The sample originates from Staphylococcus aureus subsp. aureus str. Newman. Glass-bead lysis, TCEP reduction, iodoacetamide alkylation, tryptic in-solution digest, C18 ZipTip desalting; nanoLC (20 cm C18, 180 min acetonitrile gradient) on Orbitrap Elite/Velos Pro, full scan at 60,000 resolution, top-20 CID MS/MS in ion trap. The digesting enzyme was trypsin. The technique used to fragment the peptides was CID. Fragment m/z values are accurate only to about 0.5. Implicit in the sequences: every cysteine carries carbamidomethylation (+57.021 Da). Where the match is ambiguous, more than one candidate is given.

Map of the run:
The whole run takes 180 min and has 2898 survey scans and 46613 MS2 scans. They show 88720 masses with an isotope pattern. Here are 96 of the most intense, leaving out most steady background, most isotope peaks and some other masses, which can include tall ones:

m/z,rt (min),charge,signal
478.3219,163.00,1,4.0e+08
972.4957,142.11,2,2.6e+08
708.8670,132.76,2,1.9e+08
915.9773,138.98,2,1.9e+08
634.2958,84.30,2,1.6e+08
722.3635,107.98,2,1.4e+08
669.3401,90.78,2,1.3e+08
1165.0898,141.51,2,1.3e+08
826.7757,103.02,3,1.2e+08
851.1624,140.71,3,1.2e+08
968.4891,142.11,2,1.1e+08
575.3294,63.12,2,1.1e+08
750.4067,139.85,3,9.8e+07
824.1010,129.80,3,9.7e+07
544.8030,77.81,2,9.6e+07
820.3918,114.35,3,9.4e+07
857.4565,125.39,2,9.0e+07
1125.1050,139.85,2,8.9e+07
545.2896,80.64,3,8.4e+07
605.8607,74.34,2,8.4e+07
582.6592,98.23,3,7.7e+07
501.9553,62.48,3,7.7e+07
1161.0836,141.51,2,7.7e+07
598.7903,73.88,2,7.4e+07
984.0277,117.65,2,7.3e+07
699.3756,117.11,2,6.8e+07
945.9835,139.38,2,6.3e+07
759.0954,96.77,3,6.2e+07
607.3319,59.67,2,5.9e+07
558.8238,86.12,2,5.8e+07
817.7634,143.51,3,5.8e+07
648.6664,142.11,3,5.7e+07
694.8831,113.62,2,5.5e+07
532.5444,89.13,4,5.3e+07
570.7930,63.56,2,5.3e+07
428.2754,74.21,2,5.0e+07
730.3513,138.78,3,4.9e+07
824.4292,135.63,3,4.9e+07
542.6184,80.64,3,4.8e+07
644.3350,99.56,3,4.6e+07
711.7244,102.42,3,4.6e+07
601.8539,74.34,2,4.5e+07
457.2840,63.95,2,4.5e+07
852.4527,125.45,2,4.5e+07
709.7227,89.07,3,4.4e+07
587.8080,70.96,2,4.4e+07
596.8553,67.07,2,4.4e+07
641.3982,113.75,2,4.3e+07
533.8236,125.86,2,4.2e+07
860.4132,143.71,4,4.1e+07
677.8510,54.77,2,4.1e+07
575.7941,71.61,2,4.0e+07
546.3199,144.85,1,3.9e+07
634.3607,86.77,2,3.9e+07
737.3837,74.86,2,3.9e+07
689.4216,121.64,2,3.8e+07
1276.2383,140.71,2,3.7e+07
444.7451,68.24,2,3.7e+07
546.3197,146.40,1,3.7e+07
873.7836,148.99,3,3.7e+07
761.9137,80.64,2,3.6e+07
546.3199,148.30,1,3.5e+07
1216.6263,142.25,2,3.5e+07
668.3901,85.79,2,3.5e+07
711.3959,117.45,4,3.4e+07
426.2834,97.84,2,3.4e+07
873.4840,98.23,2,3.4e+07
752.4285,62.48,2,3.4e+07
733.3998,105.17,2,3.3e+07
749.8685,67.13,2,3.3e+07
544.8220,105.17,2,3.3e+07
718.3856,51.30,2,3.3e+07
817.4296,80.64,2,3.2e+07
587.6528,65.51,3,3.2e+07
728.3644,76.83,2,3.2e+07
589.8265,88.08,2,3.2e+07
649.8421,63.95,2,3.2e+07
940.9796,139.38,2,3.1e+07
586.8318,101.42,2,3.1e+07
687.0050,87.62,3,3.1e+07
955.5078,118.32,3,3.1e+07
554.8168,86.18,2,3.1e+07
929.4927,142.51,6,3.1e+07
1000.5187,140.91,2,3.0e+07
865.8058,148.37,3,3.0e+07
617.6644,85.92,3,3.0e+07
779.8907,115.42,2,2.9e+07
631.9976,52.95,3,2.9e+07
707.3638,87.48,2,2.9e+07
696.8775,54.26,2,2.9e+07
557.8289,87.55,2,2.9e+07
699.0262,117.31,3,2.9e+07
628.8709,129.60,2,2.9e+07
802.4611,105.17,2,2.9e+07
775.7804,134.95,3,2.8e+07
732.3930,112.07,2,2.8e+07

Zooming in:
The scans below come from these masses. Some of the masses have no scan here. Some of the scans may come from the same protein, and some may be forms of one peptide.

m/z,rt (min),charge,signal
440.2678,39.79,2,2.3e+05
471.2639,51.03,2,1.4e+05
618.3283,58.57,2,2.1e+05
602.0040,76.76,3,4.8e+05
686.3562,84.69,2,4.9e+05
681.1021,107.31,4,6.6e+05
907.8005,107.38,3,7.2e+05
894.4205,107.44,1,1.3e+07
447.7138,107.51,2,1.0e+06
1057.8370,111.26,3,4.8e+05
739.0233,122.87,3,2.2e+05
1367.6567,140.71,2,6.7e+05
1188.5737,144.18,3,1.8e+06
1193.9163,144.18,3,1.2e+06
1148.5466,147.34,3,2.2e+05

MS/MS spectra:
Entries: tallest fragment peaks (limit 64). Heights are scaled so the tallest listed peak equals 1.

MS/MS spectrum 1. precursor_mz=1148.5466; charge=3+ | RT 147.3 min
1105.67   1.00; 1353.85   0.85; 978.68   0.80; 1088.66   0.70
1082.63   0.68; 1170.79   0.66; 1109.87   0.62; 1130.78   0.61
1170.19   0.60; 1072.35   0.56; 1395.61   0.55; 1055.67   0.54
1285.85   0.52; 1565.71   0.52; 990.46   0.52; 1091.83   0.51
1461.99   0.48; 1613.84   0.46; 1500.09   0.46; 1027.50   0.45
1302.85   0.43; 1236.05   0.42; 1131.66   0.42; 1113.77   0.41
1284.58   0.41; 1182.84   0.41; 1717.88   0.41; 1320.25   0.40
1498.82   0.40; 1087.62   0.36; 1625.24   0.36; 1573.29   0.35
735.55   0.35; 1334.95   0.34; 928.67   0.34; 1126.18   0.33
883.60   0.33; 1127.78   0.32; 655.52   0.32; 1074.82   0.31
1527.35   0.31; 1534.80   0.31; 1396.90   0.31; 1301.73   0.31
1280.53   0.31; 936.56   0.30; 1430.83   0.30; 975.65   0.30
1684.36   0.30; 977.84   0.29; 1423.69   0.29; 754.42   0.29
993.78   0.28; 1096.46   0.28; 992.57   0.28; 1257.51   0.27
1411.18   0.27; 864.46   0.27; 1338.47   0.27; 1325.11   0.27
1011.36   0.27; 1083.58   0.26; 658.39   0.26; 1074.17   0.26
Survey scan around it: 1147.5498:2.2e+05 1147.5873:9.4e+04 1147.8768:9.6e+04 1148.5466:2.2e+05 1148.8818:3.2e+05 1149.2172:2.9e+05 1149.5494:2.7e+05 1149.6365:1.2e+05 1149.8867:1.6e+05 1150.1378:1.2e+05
Plausible peptides:
1. ADDTFSNIQLPFYTLSDYNELIEVAENEGK[Label:13C(6)15N(2)], probability 0.90
Annotation: 655.52 y6 | 754.42 y7 | 883.60 y8 | 1109.87 y10 | 1717.88 y15 | 1170.19 y20(2+) | 864.46 b8 | 992.57 b9 | 1105.67 b10 | 1613.84 b14 | 1395.61 b24(2+) | 1430.83 b25(2+) | 1338.47 y23-H2O(2+) | 975.65 b9-NH3

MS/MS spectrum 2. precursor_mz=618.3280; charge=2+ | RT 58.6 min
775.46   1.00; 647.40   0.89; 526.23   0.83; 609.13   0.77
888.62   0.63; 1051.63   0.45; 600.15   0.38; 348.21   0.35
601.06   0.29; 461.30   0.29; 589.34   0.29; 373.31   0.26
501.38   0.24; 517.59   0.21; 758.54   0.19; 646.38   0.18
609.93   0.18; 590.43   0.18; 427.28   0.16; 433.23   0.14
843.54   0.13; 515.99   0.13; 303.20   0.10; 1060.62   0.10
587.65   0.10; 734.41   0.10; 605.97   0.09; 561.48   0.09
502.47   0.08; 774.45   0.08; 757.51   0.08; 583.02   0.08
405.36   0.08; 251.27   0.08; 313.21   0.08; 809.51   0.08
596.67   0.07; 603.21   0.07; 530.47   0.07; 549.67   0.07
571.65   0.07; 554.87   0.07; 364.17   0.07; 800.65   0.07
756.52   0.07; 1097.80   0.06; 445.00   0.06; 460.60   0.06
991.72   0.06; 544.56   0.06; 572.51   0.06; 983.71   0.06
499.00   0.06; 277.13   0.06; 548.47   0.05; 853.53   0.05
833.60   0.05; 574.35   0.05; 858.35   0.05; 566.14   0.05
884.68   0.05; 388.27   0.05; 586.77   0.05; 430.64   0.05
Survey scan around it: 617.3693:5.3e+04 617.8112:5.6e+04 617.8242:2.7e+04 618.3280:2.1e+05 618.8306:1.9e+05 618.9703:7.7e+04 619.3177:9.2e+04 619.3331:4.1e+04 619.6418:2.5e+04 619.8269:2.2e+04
Plausible peptides:
1. ALYLQGYNSAK[Label:13C(6)15N(2)], probability 0.99
Annotation: 313.21 y3 | 427.28 y4 | 647.40 y6 | 775.46 y7 | 388.27 y7(2+) | 888.62 y8 | 1051.63 y9 | 526.23 y9(2+) | 583.02 y10(2+) | 348.21 b3 | 461.30 b4 | 589.34 b5 | 646.38 b6 | 809.51 b7 | 757.51 y7-H2O | 609.13 parent-H2O(2+)

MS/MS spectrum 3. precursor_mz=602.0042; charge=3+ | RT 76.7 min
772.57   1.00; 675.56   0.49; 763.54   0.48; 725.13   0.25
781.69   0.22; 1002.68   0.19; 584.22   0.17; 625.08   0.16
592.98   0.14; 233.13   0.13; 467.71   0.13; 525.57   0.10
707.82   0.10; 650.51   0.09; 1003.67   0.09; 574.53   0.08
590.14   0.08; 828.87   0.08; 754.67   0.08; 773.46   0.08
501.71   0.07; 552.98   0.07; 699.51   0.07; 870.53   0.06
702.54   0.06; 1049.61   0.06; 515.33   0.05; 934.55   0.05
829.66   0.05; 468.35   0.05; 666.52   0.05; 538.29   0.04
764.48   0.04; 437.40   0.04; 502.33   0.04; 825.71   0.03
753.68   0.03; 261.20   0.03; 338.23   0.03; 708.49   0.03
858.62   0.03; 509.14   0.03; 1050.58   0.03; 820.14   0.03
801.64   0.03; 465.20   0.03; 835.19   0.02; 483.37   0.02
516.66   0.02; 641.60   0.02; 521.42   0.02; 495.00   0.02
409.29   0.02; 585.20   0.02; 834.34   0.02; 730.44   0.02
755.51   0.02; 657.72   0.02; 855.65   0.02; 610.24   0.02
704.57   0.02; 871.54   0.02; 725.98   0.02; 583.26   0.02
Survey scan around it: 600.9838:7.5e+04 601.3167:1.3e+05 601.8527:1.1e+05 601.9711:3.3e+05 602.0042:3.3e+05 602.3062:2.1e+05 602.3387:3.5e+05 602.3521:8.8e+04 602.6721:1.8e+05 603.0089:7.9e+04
Plausible peptides:
1. EIIVTTPHPTAAFVAAR[Label:13C(6)15N(4)], probability 0.40
2. something else, probability 0.60
Annotation: 525.57 y10(2+) | 574.53 y11(2+) | 625.08 y12(2+) | 675.56 y13(2+) | 725.13 y14(2+) | 781.69 y15(2+) | 754.67 b7 | 495.00 b9(2+) | 772.57 y15-H2O(2+) | 338.23 b3-H2O | 538.29 b5-H2O | 755.51 b7+i

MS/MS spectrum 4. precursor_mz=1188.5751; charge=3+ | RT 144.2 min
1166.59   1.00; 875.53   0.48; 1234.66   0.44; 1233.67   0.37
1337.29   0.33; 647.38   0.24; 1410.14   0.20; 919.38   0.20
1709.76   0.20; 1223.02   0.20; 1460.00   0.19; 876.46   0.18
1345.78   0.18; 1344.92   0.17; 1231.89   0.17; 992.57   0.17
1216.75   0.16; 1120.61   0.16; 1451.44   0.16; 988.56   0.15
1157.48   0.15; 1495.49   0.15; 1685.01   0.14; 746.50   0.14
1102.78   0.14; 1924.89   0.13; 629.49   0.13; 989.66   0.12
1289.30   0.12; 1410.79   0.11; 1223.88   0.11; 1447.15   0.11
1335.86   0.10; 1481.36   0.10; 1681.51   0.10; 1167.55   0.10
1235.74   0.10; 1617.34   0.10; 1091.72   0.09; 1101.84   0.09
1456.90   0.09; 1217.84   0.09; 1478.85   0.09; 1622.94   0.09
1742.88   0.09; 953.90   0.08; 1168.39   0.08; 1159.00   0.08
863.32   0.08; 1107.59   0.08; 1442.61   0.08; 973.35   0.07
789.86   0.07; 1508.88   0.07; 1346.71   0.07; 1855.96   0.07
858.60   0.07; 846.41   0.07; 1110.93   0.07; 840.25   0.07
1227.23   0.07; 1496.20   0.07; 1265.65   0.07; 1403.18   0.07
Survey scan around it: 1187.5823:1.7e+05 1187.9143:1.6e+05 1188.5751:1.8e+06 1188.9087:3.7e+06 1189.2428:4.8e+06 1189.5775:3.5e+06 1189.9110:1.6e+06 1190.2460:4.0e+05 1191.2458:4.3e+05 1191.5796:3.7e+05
Plausible peptides:
1. KADDTFSNIQLPFYTLSDYNELIEVAENEGK, probability 0.90
Annotation: 647.38 y6 | 746.50 y7 | 875.53 y8 | 988.56 y9 | 992.57 b9 | 1120.61 b10 | 1233.67 b11 | 1110.93 b19(2+) | 1410.14 b24(2+) | 858.60 y8-NH3 | 846.41 y15-H2O(2+) | 1216.75 b11-NH3 | 1101.84 b19-H2O(2+) or y10 | 1223.02 y21(2+) or b21-H2O(2+) | 1622.94 y14 or b14-H2O | 876.46 y8+i | 1217.84 b11-NH3+i

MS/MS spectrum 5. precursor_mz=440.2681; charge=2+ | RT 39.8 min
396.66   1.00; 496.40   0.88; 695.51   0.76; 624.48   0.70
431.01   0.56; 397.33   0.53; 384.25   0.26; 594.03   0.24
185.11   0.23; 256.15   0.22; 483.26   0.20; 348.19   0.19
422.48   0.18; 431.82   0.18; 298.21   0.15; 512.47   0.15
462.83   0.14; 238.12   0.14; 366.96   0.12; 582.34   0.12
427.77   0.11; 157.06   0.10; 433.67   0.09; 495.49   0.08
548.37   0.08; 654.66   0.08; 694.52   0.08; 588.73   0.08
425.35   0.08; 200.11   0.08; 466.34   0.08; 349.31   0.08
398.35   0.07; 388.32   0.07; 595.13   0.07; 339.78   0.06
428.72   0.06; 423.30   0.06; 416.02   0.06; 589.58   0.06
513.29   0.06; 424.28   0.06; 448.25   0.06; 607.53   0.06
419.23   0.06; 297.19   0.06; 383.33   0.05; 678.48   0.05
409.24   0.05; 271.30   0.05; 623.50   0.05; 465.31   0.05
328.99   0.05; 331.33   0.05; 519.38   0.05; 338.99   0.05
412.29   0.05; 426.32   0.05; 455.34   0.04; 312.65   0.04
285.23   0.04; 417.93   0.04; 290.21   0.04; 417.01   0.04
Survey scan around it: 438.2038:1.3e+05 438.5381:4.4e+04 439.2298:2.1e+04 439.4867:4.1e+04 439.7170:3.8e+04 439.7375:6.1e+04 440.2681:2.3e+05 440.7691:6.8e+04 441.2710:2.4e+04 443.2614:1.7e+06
Plausible peptides:
1. SPAQVVLR[Label:13C(6)15N(4)], probability 0.99
Annotation: 298.21 y2 | 397.33 y3 | 496.40 y4 | 624.48 y5 | 695.51 y6 | 348.19 y6(2+) | 396.66 y7(2+) | 256.15 b3 | 384.25 b4 | 483.26 b5 | 582.34 b6 | 238.12 b3-H2O | 465.31 b5-H2O | 466.34 b5-NH3 | 157.06 a2 | 455.34 a5 | 185.11 b2 or y1 | 431.01 parent-H2O(2+) | 398.35 y3+i

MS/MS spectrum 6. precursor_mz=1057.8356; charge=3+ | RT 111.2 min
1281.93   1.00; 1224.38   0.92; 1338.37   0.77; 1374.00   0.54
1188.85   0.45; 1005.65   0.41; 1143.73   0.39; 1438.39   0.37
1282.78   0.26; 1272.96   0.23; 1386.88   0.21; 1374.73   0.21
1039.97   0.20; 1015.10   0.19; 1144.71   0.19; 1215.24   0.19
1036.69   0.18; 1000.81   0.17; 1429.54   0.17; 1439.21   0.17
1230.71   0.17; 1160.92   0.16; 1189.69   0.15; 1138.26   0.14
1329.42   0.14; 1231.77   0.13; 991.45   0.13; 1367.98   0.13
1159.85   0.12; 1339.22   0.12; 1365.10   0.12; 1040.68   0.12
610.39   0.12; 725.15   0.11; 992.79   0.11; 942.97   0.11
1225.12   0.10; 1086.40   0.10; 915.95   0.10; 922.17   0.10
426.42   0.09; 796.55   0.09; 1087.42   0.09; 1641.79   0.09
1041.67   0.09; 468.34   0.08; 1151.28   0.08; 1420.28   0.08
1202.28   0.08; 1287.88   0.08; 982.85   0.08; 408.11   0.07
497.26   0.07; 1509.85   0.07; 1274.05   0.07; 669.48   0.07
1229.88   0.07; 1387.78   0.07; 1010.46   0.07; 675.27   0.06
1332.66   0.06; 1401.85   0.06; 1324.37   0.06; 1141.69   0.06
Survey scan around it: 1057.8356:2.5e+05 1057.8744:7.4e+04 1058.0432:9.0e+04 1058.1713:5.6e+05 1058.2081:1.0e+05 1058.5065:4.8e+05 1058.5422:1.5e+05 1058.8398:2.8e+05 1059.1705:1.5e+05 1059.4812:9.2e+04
Plausible peptides: unknown

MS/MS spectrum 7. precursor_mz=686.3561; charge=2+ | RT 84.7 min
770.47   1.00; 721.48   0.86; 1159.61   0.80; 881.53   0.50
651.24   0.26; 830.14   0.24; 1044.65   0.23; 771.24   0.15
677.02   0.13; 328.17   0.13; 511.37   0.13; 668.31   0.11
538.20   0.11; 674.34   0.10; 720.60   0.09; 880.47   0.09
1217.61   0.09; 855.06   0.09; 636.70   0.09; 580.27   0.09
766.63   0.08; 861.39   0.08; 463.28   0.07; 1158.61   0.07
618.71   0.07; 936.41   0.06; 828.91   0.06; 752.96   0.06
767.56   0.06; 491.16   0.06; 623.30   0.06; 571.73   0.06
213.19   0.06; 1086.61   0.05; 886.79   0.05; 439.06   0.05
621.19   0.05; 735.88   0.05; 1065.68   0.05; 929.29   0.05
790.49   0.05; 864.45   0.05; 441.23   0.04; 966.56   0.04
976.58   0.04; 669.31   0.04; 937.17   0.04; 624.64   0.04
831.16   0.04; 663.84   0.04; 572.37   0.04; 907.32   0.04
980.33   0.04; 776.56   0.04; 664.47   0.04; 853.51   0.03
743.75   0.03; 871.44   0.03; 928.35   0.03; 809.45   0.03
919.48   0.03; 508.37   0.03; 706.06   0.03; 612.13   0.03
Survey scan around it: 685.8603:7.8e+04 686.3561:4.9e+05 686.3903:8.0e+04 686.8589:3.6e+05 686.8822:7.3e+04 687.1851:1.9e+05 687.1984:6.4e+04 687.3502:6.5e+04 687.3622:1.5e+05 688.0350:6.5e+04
Plausible peptides:
1. VIDYCPIDQIK[Label:13C(6)15N(2)], probability 0.99
Annotation: 511.37 y4 | 721.48 y6 | 881.53 y7 | 441.23 y7(2+) | 1044.65 y8 | 1159.61 y9 | 580.27 y9(2+) | 636.70 y10(2+) | 213.19 b2 | 328.17 b3 | 491.16 b4 | 651.24 b5 | 861.39 b7 | 976.58 b8 | 1217.61 b10 | 864.45 y7-NH3 | 1086.61 b9-H2O | 463.28 a4 | 623.30 a5

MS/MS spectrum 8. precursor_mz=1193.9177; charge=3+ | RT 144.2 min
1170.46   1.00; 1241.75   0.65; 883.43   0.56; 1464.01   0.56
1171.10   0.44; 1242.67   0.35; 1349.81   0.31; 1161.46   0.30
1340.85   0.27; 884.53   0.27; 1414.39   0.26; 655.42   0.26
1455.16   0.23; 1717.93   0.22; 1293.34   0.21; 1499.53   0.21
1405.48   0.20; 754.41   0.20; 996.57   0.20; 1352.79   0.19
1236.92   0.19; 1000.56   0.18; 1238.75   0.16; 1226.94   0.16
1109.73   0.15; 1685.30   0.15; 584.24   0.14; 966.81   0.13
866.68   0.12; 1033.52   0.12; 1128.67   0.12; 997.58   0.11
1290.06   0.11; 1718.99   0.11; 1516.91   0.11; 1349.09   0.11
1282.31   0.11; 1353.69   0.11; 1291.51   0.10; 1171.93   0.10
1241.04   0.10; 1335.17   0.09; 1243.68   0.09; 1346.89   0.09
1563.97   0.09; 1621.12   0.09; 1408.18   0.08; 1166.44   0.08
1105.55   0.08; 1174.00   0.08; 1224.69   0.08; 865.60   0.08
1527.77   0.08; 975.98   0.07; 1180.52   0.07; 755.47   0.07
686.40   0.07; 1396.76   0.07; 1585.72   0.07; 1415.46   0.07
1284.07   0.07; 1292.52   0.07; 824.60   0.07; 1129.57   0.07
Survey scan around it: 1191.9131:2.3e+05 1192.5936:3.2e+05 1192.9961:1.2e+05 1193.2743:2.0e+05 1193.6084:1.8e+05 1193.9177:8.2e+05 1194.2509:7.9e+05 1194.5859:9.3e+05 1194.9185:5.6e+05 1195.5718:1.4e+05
Relative to scan 1, this peptide measures about 136.11 Da heavier. Recurring here: scan 1's y6, y7, y8, y10, y15 and y20(2+). Moved by the same mass: scan 1's b8 to 1000.56 (b9 here), b9 to 1128.67 (b10 here), b10 to 1241.75 (b11 here).
Plausible peptides:
1. K[Label:13C(6)15N(2)]ADDTFSNIQLPFYTLSDYNELIEVAENEGK[Label:13C(6)15N(2)], probability 0.99
Annotation: 584.24 y5 | 655.42 y6 | 754.41 y7 | 883.43 y8 | 996.57 y9 | 1109.73 y10 | 1238.75 y11 | 1352.79 y12 | 1717.93 y15 | 1170.46 y20(2+) | 1226.94 y21(2+) | 686.40 b6 | 1000.56 b9 | 1128.67 b10 | 1241.75 b11 | 1685.30 b29(2+) | 865.60 y8-H2O | 1224.69 b11-NH3 | 866.68 b15-H2O(2+) | 966.81 y17(2+) or b17-H2O(2+) | 884.53 y8+i | 997.58 y9+i | 1129.57 b10+i | 1242.67 b11+i | 1353.69 y12+i | 1718.99 y15+i

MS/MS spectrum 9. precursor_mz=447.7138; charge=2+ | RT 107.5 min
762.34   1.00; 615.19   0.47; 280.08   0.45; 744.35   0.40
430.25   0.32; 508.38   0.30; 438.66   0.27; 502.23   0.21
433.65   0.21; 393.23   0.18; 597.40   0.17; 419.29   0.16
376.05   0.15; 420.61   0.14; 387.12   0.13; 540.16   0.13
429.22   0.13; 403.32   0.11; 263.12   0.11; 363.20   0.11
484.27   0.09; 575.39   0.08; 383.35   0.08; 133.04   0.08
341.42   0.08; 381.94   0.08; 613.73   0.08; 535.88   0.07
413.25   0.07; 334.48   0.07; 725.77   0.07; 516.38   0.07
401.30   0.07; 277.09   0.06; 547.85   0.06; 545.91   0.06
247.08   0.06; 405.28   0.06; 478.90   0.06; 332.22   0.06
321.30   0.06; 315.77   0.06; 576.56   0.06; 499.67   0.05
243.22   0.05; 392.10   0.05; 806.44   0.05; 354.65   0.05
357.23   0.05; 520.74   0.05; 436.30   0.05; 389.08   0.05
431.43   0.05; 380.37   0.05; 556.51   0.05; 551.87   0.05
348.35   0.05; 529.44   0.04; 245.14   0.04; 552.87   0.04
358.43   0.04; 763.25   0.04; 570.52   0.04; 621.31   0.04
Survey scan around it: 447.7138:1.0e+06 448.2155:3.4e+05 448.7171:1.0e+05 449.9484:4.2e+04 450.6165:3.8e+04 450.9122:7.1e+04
Plausible peptides:
1. EGSIDLFN, probability 0.99
Annotation: 133.04 y1 | 280.08 y2 | 393.23 y3 | 508.38 y4 | 621.31 y5 | 387.12 b4 | 502.23 b5 | 615.19 b6 | 762.34 b7 | 263.12 y2-NH3 | 484.27 b5-H2O | 744.35 b7-H2O | 438.66 parent-H2O(2+) | 763.25 b7+i

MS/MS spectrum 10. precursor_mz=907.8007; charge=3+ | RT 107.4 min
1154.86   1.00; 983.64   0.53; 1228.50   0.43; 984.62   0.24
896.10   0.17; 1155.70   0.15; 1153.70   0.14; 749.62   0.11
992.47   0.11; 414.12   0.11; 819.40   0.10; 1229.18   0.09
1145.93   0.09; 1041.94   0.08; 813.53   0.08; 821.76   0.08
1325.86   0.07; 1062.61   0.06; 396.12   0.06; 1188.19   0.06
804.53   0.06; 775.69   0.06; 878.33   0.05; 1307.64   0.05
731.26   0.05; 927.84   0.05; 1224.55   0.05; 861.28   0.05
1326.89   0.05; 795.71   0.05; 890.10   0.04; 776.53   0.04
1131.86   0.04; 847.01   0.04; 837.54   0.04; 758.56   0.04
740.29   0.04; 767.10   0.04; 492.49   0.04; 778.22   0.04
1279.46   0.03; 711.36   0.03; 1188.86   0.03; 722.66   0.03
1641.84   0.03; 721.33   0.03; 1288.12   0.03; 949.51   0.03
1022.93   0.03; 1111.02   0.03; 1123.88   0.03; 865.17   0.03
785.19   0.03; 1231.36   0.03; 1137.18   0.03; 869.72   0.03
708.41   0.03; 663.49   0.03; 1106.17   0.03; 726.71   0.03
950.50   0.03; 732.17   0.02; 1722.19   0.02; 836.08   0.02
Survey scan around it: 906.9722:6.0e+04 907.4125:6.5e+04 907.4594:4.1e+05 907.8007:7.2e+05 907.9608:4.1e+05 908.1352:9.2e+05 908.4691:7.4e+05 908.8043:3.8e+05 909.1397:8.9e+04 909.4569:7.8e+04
Plausible peptides:
1. EHFPEVEVISGTATAGIPHAAFIAEK, probability 0.99
Annotation: 983.64 y9 | 492.49 y9(2+) | 1153.70 y11 | 778.22 y16(2+) | 1641.84 y17 | 821.76 y17(2+) | 878.33 y18(2+) | 927.84 y19(2+) | 992.47 y20(2+) | 1041.94 y21(2+) | 1106.17 y22(2+) | 1154.86 y23(2+) | 1228.50 y24(2+) | 819.40 y24(3+) | 414.12 b3 | 785.19 b15(2+) | 1131.86 b22(2+) | 1188.19 b23(2+) | 1145.93 y23-H2O(2+) | 949.51 b8-H2O | 1062.61 b9-H2O | 984.62 y9+i

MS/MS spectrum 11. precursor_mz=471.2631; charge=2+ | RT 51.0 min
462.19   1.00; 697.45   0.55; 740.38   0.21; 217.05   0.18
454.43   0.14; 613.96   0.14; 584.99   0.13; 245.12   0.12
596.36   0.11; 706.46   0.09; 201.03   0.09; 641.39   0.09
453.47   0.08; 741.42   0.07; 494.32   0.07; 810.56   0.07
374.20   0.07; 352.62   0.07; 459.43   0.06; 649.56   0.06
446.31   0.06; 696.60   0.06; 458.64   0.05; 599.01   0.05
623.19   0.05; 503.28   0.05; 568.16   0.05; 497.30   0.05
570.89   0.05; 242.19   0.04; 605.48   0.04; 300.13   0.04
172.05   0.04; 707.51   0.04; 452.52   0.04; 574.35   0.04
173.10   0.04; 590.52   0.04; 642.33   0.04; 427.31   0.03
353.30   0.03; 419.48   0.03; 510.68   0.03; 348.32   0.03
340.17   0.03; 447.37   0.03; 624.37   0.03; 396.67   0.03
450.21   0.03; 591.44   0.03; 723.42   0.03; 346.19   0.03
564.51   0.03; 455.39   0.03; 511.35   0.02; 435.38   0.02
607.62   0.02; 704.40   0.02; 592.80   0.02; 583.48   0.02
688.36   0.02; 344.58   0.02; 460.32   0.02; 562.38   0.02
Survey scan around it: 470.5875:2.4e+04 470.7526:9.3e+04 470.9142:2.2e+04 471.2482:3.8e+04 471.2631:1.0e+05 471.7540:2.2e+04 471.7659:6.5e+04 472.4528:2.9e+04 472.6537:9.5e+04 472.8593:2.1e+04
Plausible peptides:
1. MLTVDQVK[Label:13C(6)15N(2)], probability 0.95
Annotation: 497.30 y4 | 596.36 y5 | 697.45 y6 | 810.56 y7 | 245.12 b2 | 346.19 b3 | 688.36 b6 | 427.31 b4-H2O | 217.05 a2 | 462.19 parent-H2O(2+)

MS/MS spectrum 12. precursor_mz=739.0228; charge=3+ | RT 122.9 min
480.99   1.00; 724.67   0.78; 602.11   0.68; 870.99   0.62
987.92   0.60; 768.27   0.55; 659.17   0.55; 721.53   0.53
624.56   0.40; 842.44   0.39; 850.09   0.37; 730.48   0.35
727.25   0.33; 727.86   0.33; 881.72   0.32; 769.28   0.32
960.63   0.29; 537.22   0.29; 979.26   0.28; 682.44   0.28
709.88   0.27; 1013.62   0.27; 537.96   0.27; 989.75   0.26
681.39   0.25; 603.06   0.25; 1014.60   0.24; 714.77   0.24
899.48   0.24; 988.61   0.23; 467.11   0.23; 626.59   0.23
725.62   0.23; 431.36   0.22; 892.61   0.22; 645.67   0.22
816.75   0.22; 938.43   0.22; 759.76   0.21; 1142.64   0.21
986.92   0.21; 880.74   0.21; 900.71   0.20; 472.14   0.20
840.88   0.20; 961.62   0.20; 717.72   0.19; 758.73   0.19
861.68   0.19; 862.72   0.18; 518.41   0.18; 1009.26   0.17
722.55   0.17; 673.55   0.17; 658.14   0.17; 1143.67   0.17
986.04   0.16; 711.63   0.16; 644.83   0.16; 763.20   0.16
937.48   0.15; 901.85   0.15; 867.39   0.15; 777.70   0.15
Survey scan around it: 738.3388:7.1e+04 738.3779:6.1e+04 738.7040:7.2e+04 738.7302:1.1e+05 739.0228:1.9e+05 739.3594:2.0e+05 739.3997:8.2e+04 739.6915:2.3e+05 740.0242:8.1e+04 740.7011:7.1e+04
Plausible peptides:
1. HTDHSILGVIENMSYFESK[Label:13C(6)15N(2)], probability 0.99
Annotation: 518.41 y4 | 681.39 y5 | 899.48 y7 | 1013.62 y8 | 1142.64 y9 | 763.20 y13(2+) | 861.68 b8 | 431.36 b8(2+) | 960.63 b9 | 480.99 b9(2+) | 602.11 b11(2+) | 659.17 b12(2+) | 724.67 b13(2+) | 987.92 b17(2+) | 768.27 y6 or b14(2+) | 961.62 b9+i | 1143.67 y9+i

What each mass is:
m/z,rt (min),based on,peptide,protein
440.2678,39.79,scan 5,SPAQVVLR[Label:13C(6)15N(4)],Oxidoreductase (A0A0H3KH77)
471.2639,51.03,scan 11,MLTVDQVK[Label:13C(6)15N(2)],Iron-sulfur cluster carrier protein (A0A0H3K9T9)
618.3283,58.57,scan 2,ALYLQGYNSAK[Label:13C(6)15N(2)],"5'-nucleotidase, lipoprotein e(P4) family protein (A0A0H3K5Z1)"
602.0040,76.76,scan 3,EIIVTTPHPTAAFVAAR[Label:13C(6)15N(4)] (only a guess),"Iron-sulfur cluster carrier protein (A0A0H3K9T9), if the peptide is right"
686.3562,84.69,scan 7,VIDYCPIDQIK[Label:13C(6)15N(2)],fur
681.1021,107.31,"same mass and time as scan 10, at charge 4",EHFPEVEVISGTATAGIPHAAFIAEK,pyrE
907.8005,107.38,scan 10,EHFPEVEVISGTATAGIPHAAFIAEK,pyrE
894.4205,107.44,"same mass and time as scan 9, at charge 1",EGSIDLFN,rplW
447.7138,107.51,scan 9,EGSIDLFN,rplW
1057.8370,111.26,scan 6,not assigned,-
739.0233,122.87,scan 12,HTDHSILGVIENMSYFESK[Label:13C(6)15N(2)],Iron-sulfur cluster carrier protein (A0A0H3K9T9)
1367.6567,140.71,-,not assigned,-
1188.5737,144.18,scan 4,KADDTFSNIQLPFYTLSDYNELIEVAENEGK,pyrE
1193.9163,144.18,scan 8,K[Label:13C(6)15N(2)]ADDTFSNIQLPFYTLSDYNELIEVAENEGK[Label:13C(6)15N(2)],pyrE
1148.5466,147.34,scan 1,ADDTFSNIQLPFYTLSDYNELIEVAENEGK[Label:13C(6)15N(2)],pyrE

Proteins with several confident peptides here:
- Scans 1, 4, 8 and 10: 3 peptides of Orotate phosphoribosyltransferase (pyrE, P65916). These scans cover residues 60-85 and 156-186 of its 203 residues.
- Scans 11 and 12: 2 peptides of Iron-sulfur cluster carrier protein (NWMN_2067, A0A0H3K9T9). These scans cover residues 1-8 and 267-285 of its 354 residues. Scan 3 may belong here too.